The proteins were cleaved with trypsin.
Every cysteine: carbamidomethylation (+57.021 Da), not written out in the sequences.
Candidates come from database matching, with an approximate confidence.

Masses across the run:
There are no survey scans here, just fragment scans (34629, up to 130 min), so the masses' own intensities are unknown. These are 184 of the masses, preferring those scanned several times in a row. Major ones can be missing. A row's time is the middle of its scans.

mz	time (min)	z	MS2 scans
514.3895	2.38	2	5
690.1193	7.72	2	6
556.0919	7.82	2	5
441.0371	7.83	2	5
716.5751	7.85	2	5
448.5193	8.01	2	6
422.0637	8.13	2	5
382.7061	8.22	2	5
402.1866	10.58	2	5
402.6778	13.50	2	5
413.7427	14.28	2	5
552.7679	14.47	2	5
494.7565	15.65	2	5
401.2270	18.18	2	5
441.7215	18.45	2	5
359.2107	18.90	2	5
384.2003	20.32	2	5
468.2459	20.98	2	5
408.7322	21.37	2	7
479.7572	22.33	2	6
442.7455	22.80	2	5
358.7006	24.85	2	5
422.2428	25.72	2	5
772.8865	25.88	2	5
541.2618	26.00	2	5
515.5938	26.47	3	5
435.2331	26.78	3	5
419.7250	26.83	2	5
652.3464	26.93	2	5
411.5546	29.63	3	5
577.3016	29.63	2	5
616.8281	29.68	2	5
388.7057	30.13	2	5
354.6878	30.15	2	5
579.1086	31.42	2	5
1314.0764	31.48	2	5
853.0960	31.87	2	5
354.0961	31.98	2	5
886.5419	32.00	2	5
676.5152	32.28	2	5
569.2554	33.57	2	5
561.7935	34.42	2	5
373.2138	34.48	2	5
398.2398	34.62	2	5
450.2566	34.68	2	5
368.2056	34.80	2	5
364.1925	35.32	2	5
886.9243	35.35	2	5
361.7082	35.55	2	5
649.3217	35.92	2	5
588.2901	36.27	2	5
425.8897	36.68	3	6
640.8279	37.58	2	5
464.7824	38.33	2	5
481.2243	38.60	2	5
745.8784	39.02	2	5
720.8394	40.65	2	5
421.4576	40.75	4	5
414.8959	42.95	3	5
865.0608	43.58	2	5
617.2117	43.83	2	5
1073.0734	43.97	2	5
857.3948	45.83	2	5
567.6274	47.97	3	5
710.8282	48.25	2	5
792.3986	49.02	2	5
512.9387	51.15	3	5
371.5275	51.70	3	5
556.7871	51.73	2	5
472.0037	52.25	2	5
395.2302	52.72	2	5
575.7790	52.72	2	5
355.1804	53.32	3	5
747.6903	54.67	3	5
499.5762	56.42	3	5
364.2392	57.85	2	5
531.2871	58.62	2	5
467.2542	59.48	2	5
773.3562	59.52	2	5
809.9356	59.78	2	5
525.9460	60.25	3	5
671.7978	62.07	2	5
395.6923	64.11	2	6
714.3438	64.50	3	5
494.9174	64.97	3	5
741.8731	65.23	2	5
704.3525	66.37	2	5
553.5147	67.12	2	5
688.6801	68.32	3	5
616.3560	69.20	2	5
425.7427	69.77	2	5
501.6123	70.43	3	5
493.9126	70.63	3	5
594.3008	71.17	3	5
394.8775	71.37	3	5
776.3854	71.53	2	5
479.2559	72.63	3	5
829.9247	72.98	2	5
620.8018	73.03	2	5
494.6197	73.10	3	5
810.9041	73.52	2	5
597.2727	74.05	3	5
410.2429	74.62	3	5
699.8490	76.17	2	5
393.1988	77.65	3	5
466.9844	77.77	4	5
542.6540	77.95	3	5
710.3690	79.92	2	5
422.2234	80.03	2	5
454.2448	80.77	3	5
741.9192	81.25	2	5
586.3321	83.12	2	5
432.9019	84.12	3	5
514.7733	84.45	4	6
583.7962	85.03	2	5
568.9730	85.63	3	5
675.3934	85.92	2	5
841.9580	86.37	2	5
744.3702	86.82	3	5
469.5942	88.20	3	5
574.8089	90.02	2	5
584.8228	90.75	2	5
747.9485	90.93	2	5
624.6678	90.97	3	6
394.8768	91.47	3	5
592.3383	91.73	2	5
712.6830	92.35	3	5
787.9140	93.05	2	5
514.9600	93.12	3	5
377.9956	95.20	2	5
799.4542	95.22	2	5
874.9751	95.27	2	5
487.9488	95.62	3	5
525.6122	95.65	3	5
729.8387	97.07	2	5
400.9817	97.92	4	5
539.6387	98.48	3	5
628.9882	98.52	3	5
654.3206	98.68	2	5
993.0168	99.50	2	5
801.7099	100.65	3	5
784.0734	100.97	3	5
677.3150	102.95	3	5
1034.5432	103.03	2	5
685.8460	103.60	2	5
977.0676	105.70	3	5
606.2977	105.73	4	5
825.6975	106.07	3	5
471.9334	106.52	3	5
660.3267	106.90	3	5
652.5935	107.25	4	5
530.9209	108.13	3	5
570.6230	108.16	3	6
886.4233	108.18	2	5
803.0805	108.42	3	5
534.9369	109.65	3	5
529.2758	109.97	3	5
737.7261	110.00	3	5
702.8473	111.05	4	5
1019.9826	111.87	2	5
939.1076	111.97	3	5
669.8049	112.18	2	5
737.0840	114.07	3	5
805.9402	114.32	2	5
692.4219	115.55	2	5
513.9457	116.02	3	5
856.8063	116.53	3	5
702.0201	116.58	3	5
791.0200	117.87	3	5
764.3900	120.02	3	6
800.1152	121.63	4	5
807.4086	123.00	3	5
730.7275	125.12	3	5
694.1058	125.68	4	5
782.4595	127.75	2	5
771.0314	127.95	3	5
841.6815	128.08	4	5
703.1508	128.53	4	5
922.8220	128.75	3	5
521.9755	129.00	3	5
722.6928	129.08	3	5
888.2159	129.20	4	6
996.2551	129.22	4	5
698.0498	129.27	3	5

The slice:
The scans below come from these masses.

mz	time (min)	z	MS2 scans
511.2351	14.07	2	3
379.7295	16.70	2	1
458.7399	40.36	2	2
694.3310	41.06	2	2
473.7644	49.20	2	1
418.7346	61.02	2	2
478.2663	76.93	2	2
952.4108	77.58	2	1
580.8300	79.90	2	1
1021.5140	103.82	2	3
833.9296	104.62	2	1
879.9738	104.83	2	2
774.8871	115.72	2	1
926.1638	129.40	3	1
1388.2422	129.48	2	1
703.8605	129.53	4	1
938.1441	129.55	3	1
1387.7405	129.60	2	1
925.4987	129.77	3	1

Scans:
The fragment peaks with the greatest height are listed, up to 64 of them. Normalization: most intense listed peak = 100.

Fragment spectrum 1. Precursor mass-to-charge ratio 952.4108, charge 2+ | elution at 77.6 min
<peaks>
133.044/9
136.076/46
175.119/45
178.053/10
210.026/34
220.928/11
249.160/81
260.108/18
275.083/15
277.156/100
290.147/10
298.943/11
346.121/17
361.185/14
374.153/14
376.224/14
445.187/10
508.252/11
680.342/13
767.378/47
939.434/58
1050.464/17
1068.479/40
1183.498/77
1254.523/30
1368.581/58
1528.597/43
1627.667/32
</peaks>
Ions assigned:
133.044	imm C(cam)
136.076	imm Y
175.119	y1
249.160	a2
260.108	VC internal
275.083	CN internal
277.156	b2
290.147	y2
346.121	CNA internal
361.185	y3
374.153	VCN internal
376.224	b3
445.187	VCNA internal
508.252	y4
680.342	y6
767.378	y7
939.434	y9
1050.464	y10-18
1068.479	y10
1183.498	y11
1254.523	y12
1368.581	y13
1528.597	y14
1627.667	y15
Plausible peptides:
1. YIVCNADEGDSATFADR (near certain)

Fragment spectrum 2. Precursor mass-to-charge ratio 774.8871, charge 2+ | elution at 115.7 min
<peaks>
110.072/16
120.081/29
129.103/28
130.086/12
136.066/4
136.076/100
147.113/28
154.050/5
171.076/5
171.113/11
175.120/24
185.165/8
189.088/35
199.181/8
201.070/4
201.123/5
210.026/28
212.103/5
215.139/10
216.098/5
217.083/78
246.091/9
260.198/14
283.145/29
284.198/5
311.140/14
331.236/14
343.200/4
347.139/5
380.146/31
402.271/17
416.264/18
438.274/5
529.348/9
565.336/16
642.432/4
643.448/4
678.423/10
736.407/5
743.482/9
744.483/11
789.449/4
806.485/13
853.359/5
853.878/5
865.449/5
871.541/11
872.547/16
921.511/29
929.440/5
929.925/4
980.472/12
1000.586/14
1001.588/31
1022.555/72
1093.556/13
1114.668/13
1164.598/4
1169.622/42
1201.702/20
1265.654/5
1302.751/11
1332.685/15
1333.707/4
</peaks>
Ions assigned:
120.081	imm F
129.103	y1-18
130.086	y1-17
136.076	imm Y
147.113	y1
189.088	a2
217.083	b2
260.198	y2
283.145	YF-28 internal
311.140	YF internal
331.236	y3
380.146	b3
402.271	y4
565.336	y5
678.423	y6
789.449	y7-17
806.485	y7
921.511	y8
1022.555	y9
1169.622	y10
1332.685	y11
Plausible peptides:
1. SEYFTDQLYAALK (very likely)

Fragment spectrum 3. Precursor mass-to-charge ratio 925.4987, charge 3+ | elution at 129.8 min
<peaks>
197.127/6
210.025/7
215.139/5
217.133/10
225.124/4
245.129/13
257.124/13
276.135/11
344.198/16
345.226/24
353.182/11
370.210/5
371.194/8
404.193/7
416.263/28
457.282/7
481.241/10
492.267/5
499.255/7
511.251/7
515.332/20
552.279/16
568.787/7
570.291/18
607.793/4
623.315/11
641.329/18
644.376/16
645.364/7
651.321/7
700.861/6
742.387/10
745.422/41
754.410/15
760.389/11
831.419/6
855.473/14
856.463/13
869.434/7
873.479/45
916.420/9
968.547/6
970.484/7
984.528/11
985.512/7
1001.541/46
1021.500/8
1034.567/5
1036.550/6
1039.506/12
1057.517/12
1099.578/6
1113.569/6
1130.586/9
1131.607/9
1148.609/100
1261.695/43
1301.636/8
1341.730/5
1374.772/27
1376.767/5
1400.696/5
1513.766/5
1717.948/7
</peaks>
Ions assigned:
215.139	a2
217.133	PF-28 internal
225.124	b2-18
245.129	PF internal
257.124	QQ internal
276.135	FQ internal
344.198	PFV internal
345.226	y3
353.182	b3-18
370.210	LQQ internal
371.194	b3
404.193	FQQ internal
416.263	y4
457.282	PFVL internal
481.241	b4-18
492.267	y9-18^2
499.255	b4
515.332	y5
552.279	b5-18
570.291	b5
623.315	b6-18
641.329	b6
644.376	y6
745.422	y7
754.410	b7
855.473	y8-18
856.463	y8-17
869.434	b8
873.479	y8
970.484	b9
984.528	y9-17
1001.541	y9
1039.506	b10-18
1057.517	b10
1130.586	y10-18
1148.609	y10
1261.695	y11
1301.636	b12
1374.772	y12
1400.696	b13
1717.948	y15
Plausible peptides:
1. ELQQAALDTSPFVLIFQQTEVAGLR (near certain)

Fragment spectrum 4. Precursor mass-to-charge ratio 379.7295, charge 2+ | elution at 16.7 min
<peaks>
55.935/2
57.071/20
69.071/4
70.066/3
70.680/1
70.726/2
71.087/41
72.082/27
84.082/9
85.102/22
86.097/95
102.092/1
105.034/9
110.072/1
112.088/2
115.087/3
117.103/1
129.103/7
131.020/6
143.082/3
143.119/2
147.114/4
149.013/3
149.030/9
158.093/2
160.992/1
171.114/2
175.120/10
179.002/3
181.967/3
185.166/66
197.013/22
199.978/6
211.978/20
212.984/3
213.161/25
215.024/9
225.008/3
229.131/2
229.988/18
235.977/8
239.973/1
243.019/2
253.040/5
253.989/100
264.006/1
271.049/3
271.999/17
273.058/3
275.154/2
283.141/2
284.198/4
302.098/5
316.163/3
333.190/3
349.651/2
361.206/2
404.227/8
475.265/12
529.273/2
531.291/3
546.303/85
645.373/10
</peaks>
Ions assigned:
72.082	imm V
86.097	imm L/I
112.088	imm R-17
115.087	AA-28 internal
143.082	AA internal
143.119	VA-28 internal
158.093	y1-17
171.114	VA internal
175.120	y1
185.166	a2
213.161	b2
229.131	y2-17
284.198	b3
316.163	y3-17
333.190	y3
404.227	y4
475.265	y5
529.273	y6-17
546.303	y6
645.373	y7
Plausible peptides:
1. IVAAASAR (near certain)

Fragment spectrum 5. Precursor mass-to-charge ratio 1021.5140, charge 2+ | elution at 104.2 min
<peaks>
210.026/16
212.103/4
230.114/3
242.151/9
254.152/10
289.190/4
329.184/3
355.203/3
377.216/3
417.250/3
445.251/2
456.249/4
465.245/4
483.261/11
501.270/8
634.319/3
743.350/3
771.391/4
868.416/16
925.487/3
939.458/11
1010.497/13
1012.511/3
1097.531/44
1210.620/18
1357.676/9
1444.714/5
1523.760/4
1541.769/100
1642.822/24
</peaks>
Ions assigned:
212.103	QT-18 internal
230.114	QT internal
242.151	LQ internal
254.152	b3-18
329.184	SLQ internal
377.216	y3
445.251	PSFI internal
483.261	b5-18
501.270	b5
634.319	y5
771.391	y14^2
868.416	y7
939.458	y8
1010.497	y9
1012.511	p-18^2
1097.531	y10
1210.620	y11
1357.676	y12
1444.714	y13
1523.760	y14-18
1541.769	y14
1642.822	y15
Plausible peptides:
1. ASLQTPSFISAASFQETTR (near certain)

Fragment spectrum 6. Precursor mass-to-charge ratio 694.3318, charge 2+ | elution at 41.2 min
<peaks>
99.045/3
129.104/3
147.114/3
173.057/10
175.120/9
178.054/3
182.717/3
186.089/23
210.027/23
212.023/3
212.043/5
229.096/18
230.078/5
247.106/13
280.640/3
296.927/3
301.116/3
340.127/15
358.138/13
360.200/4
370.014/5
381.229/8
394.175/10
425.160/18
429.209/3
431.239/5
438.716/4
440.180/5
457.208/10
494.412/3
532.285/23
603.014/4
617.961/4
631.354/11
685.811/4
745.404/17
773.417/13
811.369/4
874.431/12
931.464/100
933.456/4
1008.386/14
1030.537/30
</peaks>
Ions assigned:
173.057	b2
175.120	y1
186.089	GQ internal
230.078	b3
301.116	DGQ internal
340.127	b4-18
358.138	b4
360.200	y3
429.209	y8-17^2
431.239	y4
440.180	b5-17
457.208	b5
532.285	y5
631.354	y6
685.811	p-17^2
745.404	y7
874.431	y8
931.464	y9
1030.537	y10
Plausible peptides:
1. GDGQVGENVTANAR (near certain)

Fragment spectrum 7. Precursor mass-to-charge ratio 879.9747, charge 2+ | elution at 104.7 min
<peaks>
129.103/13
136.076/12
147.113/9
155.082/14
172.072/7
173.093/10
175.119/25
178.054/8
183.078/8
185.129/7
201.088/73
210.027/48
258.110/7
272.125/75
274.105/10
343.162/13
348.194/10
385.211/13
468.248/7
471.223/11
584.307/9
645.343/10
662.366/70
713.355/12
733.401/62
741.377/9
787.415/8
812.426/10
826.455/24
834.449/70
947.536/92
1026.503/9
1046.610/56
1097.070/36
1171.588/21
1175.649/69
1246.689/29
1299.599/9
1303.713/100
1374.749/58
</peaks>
Ions assigned:
173.093	a2
175.119	y1
183.078	b2-18
185.129	AL internal
201.088	b2
258.110	GAE internal
272.125	b3
385.211	b4
584.307	b7
645.343	y6-17
662.366	y6
713.355	b8
733.401	y7
812.426	b9
834.449	y8
947.536	y9
1046.610	y10
1175.649	y11
1246.689	y12
1303.713	y13
1374.749	y14
Plausible peptides:
1. AEALAGAEVLTAPAAFTR (near certain)

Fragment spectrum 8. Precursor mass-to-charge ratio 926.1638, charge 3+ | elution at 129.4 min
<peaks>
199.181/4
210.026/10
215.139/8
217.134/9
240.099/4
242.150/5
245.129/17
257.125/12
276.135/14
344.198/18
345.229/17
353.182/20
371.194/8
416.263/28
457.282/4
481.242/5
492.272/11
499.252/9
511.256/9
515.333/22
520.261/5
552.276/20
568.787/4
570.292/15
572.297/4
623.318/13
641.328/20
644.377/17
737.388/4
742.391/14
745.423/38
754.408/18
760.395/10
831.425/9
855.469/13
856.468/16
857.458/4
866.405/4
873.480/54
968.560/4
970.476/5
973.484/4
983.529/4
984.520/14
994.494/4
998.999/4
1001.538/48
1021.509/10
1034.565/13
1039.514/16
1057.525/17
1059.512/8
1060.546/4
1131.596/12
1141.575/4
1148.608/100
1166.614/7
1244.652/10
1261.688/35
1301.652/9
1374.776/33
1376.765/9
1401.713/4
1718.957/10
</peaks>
Ions assigned:
215.139	a2
217.134	PF-28 internal
242.150	LQ internal
245.129	PF internal
257.125	QQ internal
276.135	FQ internal
344.198	PFV internal
345.229	y3
353.182	b3-18
371.194	b3
416.263	y4
457.282	PFVL internal
481.242	b4-18
492.272	y9-18^2
499.252	b4
515.333	y5
552.276	b5-18
570.292	b5
623.318	b6-18
641.328	b6
644.377	y6
737.388	b7-17
745.423	y7
754.408	b7
855.469	y8-18
856.468	y8-17
873.480	y8
970.476	b9
983.529	y9-18
984.520	y9-17
1001.538	y9
1039.514	b10-18
1057.525	b10
1131.596	y10-17
1148.608	y10
1244.652	y11-17
1261.688	y11
1301.652	b12
1374.776	y12
Plausible peptides:
1. ELQQAALDTSPFVLIFQQTEVAGLR isolated at M+2 (near certain)

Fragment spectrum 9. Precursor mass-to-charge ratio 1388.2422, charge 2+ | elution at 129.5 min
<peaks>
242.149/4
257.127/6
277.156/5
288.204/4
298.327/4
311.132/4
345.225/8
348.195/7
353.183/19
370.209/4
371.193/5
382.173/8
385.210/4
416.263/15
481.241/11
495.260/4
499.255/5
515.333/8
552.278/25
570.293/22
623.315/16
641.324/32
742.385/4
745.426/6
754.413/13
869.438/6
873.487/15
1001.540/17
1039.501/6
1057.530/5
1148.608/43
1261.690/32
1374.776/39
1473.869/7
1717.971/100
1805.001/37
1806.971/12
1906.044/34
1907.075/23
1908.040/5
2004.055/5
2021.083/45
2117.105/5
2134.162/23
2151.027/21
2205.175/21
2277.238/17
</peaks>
Ions assigned:
242.149	LQ internal
257.127	QQ internal
288.204	y2
345.225	y3
353.183	b3-18
370.209	LQQ internal
371.193	b3
416.263	y4
481.241	b4-18
499.255	b4
515.333	y5
552.278	b5-18
570.293	b5
623.315	b6-18
641.324	b6
745.426	y7
754.413	b7
869.438	b8
873.487	y8
1001.540	y9
1039.501	b10-18
1057.530	b10
1148.608	y10
1261.690	y11
1374.776	y12
1717.971	y15
1805.001	y16
1906.044	y17
2004.055	y18-17
2021.083	y18
2117.105	y19-17
2134.162	y19
2205.175	y20
Plausible peptides:
1. ELQQAALDTSPFVLIFQQTEVAGLR isolated at M+1 (near certain)

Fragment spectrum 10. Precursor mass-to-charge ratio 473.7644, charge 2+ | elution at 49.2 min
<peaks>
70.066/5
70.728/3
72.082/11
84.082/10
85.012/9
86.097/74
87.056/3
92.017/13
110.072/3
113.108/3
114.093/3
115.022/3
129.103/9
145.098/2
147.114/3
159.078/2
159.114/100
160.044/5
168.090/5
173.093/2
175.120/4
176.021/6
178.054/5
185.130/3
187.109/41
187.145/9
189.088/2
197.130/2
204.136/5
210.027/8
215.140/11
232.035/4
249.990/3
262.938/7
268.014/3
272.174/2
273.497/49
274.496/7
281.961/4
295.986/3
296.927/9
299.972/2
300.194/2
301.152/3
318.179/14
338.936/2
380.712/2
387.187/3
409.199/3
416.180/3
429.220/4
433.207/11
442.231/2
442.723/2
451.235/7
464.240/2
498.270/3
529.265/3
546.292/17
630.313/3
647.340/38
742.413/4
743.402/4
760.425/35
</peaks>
Ions assigned:
72.082	imm V
84.082	imm K-17
86.097	imm L/I
87.056	imm N
129.103	y1-18
147.114	y1
159.114	a2
187.109	b2
187.145	IT-28 internal
197.130	IT-18 internal
204.136	y2
215.140	IT internal
300.194	b3
301.152	y3-17
318.179	y3
380.712	y7^2
416.180	y4-17
433.207	y4
529.265	y5-17
546.292	y5
630.313	y6-17
647.340	y6
742.413	y7-18
743.402	b7
760.425	y7
Plausible peptides:
1. SVITLDNGK (near certain)

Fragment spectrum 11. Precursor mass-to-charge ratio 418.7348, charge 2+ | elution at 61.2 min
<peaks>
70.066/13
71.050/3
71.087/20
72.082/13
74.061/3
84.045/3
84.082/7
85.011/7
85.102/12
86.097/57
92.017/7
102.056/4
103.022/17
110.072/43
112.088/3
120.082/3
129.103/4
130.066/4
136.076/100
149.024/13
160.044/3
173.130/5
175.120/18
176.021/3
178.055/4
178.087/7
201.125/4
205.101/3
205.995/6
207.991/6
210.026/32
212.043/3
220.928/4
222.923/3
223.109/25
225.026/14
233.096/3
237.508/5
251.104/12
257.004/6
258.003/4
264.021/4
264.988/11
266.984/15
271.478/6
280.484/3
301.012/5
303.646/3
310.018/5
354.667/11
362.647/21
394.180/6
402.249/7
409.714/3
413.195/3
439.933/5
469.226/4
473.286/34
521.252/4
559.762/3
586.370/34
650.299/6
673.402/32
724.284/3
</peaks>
Ions assigned:
86.097	imm L/I
112.088	imm R-17
136.076	imm Y
173.130	SI-28 internal
175.120	y1
201.125	SI internal
223.109	a2
233.096	b2-18
251.104	b2
402.249	y3
473.286	y4
586.370	y5
673.402	y6
Plausible peptides:
1. YSIANLR (near certain)

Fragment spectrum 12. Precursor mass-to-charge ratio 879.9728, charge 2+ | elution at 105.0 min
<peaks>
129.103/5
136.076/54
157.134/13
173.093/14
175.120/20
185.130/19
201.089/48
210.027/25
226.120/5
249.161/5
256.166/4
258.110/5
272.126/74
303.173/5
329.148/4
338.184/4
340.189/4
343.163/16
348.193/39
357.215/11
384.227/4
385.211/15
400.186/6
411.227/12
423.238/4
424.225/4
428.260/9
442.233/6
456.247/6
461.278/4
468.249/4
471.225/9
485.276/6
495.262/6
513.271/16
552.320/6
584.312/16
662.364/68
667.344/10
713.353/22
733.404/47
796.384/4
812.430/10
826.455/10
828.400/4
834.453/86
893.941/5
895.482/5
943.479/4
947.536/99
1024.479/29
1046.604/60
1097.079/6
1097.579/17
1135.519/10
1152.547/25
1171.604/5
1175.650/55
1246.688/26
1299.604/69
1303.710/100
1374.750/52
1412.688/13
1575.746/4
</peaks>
The same precursor as scan 7 and at about the same time. The peaks in common include scan 7's y7, y8, y9, y10, y11, y12, y13 and y14.
Ions assigned:
173.093	a2
175.120	y1
201.089	b2
256.166	ALA internal
258.110	GAE internal
272.126	b3
329.148	AGAE internal
357.215	a4
385.211	b4
423.238	y3
456.247	b5
485.276	a6
495.262	b6-18
513.271	b6
584.312	b7
662.364	y6
713.353	b8
733.404	y7
834.453	y8
947.536	y9
1046.604	y10
1175.650	y11
1246.688	y12
1303.710	y13
1374.750	y14
Plausible peptides:
1. AEALAGAEVLTAPAAFTR (near certain)
Probable second peptide in the scan: ALYIFQNNEDTLYR (2+), giving b2 185.130, y2 338.184, b3 348.193, b4 461.278, y4 552.320, y5 667.344, y6 796.384, y8 1024.479, y10 1299.604, y11 1412.688, y12 1575.746

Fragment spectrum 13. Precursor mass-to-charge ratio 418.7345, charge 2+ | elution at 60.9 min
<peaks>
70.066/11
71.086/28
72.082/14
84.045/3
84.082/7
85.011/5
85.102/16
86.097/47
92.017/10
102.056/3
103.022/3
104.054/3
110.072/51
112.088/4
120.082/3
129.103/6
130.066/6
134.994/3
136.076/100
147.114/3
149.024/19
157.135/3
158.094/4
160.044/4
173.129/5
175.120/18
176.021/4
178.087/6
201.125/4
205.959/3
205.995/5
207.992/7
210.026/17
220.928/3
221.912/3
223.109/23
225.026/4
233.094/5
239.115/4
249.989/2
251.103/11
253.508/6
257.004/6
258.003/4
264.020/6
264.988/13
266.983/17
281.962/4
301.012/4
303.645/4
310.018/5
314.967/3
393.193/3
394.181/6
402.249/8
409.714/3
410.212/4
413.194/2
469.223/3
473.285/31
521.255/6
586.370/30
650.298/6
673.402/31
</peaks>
The same precursor as scan 11 and at about the same time. Recurring here: that scan's b2, y1, y3, y4, y5 and y6.
Ions assigned:
86.097	imm L/I
112.088	imm R-17
136.076	imm Y
158.094	y1-17
173.129	SI-28 internal
175.120	y1
201.125	SI internal
223.109	a2
233.094	b2-18
251.103	b2
402.249	y3
473.285	y4
586.370	y5
673.402	y6
Plausible peptides:
1. YSIANLR (near certain)

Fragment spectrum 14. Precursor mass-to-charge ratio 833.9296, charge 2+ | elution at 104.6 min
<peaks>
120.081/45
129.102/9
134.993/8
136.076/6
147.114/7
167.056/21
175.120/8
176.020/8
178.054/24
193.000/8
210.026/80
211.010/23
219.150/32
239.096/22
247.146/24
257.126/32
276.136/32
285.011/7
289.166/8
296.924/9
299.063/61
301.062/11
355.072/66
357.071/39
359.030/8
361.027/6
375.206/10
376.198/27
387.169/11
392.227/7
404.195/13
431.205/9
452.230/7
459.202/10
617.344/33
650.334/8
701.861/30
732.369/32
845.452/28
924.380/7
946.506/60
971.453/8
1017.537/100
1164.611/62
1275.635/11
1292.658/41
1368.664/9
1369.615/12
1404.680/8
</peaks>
Ions assigned:
120.081	imm F
175.120	y1
219.150	a2
247.146	b2
257.126	QQ internal
276.136	FQ internal
289.166	y3
375.206	b3
376.198	y4
404.195	FQQ internal
617.344	y6
650.334	b5
701.861	y13-18^2
732.369	y7
845.452	y8
946.506	y9
1017.537	y10
1164.611	y11
1275.635	y12-17
1292.658	y12
Plausible peptides:
1. VFQQFATLDQLSGGR (near certain)

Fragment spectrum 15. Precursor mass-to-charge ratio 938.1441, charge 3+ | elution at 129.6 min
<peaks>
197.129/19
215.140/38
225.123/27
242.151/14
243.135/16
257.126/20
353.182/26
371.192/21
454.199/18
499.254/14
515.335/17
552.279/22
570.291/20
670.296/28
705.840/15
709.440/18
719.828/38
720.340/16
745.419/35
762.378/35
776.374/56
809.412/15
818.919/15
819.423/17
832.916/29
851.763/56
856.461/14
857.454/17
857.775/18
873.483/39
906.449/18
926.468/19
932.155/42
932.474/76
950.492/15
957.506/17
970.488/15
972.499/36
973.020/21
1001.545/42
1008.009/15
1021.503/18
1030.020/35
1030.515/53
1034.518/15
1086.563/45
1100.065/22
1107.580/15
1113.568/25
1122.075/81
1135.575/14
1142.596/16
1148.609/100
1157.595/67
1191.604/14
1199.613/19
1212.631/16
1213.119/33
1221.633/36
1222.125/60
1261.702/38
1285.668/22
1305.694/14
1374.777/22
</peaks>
Ions assigned: none
Plausible peptides: not identified

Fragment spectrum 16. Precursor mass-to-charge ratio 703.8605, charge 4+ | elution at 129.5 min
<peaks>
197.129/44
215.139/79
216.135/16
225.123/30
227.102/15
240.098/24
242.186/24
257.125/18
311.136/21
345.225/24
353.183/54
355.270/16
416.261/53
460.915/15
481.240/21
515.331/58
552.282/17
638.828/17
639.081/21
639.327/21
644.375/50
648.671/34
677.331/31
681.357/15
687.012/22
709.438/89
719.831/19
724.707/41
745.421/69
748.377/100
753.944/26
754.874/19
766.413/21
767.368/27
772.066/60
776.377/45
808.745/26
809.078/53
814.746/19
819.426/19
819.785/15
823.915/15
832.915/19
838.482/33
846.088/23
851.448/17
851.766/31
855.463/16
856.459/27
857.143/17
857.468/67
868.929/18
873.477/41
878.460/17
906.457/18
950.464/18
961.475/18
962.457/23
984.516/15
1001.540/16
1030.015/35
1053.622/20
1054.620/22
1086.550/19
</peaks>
Ions assigned:
215.139	a2
225.123	b2-18
345.225	y3
353.183	b3-18
416.261	y4
481.240	b4-18
515.331	y5
552.282	b5-18
644.375	y6
745.421	y7
855.463	y8-18
856.459	y8-17
873.477	y8
984.516	y9-17
1001.540	y9
1030.015	y18^2
1086.550	y19^2
Plausible peptides:
1. ELQQAALDTSPFVLIFQQTEVAGLR plus a calcium ion in place of two protons (+37.947 Da), site not determined (toss-up)

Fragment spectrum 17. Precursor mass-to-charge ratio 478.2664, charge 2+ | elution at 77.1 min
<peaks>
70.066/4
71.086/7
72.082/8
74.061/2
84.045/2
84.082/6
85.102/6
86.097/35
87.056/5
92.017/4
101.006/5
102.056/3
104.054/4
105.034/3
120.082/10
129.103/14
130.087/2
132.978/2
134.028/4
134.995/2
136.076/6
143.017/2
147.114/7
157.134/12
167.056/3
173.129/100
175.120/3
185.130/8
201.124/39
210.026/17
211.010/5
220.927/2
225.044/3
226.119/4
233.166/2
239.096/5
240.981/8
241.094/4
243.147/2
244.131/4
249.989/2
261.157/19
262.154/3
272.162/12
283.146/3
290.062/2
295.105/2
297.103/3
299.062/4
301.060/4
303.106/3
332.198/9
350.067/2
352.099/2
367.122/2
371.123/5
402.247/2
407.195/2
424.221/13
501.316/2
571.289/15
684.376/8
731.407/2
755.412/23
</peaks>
Ions assigned:
84.082	imm K-17
86.097	imm L/I
87.056	imm N
120.082	imm F
129.103	y1-18
130.087	y1-17
136.076	imm Y
147.114	y1
157.134	LA-28 internal
173.129	a2
185.130	LA internal
201.124	b2
243.147	y2-18
244.131	y2-17
261.157	y2
272.162	b3
332.198	ALF internal
407.195	y3-17
424.221	y3
571.289	y4
684.376	y5
755.412	y6
Plausible peptides:
1. SLALFYNK (near certain)

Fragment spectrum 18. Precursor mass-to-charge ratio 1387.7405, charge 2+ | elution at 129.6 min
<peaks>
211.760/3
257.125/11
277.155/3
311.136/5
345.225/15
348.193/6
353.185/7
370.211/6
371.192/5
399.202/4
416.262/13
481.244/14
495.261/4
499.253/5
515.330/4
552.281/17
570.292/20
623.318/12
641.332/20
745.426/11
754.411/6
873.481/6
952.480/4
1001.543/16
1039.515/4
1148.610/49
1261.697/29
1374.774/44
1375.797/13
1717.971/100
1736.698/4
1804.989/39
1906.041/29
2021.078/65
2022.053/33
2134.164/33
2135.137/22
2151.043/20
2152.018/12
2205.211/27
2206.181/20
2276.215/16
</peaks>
Same neutral mass as scan 3, at another charge and at about the same time. Recurring here: scan 3's y5, y7, y8, y9, y10, y11, y12 and y15.
Ions assigned:
257.125	QQ internal
345.225	y3
353.185	b3-18
370.211	LQQ internal
371.192	b3
399.202	QQAA internal
416.262	y4
481.244	b4-18
499.253	b4
515.330	y5
552.281	b5-18
570.292	b5
623.318	b6-18
641.332	b6
745.426	y7
754.411	b7
873.481	y8
952.480	b9-18
1001.543	y9
1039.515	b10-18
1148.610	y10
1261.697	y11
1374.774	y12
1717.971	y15
1804.989	y16
1906.041	y17
2021.078	y18
2134.164	y19
2205.211	y20
2276.215	y21
Plausible peptides:
1. ELQQAALDTSPFVLIFQQTEVAGLR (near certain)

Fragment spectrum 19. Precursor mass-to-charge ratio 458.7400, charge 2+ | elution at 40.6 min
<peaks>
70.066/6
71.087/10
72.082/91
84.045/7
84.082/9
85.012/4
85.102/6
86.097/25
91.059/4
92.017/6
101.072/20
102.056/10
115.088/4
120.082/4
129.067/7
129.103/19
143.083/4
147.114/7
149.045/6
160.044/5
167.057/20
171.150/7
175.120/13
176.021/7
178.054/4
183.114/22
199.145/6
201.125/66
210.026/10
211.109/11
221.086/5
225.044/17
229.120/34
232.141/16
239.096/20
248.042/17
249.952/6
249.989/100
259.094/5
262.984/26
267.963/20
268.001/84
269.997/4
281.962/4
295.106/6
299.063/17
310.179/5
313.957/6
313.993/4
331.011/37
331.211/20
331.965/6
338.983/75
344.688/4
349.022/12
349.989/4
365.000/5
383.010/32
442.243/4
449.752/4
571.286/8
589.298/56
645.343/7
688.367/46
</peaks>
Ions assigned:
72.082	imm V
84.045	imm E-18
102.056	a1
175.120	y1
201.125	a2
211.109	b2-18
229.120	b2
232.141	y2
310.179	b3-18
331.211	y3
344.688	y6^2
442.243	y4-18
571.286	y5-18
589.298	y5
688.367	y6
Plausible peptides:
1. EVVEEVGR (very likely)

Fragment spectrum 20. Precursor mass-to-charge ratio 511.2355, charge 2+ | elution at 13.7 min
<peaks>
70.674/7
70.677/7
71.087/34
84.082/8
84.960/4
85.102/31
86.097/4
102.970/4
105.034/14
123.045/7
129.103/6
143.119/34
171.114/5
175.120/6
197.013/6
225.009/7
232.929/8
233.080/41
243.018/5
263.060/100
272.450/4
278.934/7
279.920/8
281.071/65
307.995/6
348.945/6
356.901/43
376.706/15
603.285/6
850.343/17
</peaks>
Ions assigned: none
Plausible peptides: not identified

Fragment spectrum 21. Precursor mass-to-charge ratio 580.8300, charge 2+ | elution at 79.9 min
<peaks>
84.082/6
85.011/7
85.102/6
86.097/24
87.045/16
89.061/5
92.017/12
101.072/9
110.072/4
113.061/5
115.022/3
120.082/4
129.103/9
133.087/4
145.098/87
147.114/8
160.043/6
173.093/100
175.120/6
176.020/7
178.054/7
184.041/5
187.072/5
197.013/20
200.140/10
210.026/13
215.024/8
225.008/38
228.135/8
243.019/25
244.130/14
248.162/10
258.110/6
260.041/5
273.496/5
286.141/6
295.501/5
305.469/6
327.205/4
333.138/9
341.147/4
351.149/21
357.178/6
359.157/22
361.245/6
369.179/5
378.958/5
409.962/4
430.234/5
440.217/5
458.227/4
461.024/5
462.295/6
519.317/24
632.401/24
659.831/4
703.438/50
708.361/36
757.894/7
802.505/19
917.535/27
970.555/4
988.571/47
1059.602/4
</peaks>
Ions assigned:
84.082	imm K-17
86.097	imm L/I
129.103	y1-18
145.098	a2
147.114	y1
173.093	b2
187.072	AD internal
244.130	b3
248.162	y2
258.110	AAD internal
286.141	ADV internal
341.147	b4-18
357.178	AADV internal
359.157	b4
361.245	y3
430.234	a5
440.217	b5-18
458.227	b5
462.295	y4
519.317	y5
632.401	y6
703.438	y7
802.505	y8
917.535	y9
970.555	y10-18
988.571	y10
1059.602	y11
Plausible peptides:
1. TAADVALGTLTK (near certain)

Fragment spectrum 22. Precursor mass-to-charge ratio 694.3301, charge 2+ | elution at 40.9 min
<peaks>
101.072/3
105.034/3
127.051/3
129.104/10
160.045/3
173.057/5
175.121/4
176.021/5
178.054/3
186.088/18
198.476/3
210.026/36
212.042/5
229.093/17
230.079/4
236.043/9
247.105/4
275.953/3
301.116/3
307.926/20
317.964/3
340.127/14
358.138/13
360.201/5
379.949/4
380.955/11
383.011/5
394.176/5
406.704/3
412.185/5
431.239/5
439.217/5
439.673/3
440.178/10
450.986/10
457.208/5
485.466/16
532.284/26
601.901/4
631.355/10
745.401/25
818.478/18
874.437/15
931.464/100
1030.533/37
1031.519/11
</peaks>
Same precursor as scan 6 and at about the same time. The peaks in common include that scan's y3, y4, y5, y6, y7, y8, y9 and y10.
Ions assigned:
101.072	imm Q
173.057	b2
175.121	y1
186.088	GQ internal
230.079	b3
301.116	DGQ internal
340.127	b4-18
358.138	b4
360.201	y3
431.239	y4
440.178	b5-17
457.208	b5
532.284	y5
631.355	y6
745.401	y7
874.437	y8
931.464	y9
1030.533	y10
Plausible peptides:
1. GDGQVGENVTANAR (near certain)

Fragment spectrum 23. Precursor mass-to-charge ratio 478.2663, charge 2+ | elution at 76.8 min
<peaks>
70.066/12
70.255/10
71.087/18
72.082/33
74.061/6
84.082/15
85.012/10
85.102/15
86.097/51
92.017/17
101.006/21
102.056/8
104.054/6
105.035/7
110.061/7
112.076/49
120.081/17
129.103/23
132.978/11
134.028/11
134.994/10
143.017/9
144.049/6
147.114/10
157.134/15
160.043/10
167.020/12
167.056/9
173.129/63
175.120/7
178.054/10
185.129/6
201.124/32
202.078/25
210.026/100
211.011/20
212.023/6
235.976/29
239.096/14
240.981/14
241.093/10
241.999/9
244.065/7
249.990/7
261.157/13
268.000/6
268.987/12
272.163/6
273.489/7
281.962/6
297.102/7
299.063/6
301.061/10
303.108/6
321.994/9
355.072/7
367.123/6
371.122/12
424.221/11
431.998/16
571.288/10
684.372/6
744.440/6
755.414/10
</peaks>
Same precursor as scan 17 and at about the same time. The peaks in common include that scan's b2, b3, y1, y2, y3, y4, y5 and y6.
Ions assigned:
84.082	imm K-17
86.097	imm L/I
120.081	imm F
129.103	y1-18
147.114	y1
173.129	a2
201.124	b2
261.157	y2
272.163	b3
424.221	y3
571.288	y4
684.372	y5
755.414	y6
Plausible peptides:
1. SLALFYNK (near certain)

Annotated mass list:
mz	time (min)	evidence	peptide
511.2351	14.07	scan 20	unassigned
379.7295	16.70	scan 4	IVAAASAR
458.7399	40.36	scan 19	EVVEEVGR
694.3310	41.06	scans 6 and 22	GDGQVGENVTANAR
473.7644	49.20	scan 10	SVITLDNGK
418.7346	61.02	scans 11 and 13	YSIANLR
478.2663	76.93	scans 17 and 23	SLALFYNK
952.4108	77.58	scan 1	YIVCNADEGDSATFADR
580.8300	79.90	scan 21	TAADVALGTLTK
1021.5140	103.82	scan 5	ASLQTPSFISAASFQETTR
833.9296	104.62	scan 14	VFQQFATLDQLSGGR
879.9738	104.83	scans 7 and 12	AEALAGAEVLTAPAAFTR
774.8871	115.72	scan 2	SEYFTDQLYAALK
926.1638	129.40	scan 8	ELQQAALDTSPFVLIFQQTEVAGLR isolated at M+2
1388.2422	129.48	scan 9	ELQQAALDTSPFVLIFQQTEVAGLR isolated at M+1
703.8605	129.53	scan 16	ELQQAALDTSPFVLIFQQTEVAGLR and a calcium ion in place of two protons (+37.947 Da), position not fixed by the fragments (only a guess)
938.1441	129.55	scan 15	unassigned
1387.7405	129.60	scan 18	ELQQAALDTSPFVLIFQQTEVAGLR
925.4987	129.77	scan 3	ELQQAALDTSPFVLIFQQTEVAGLR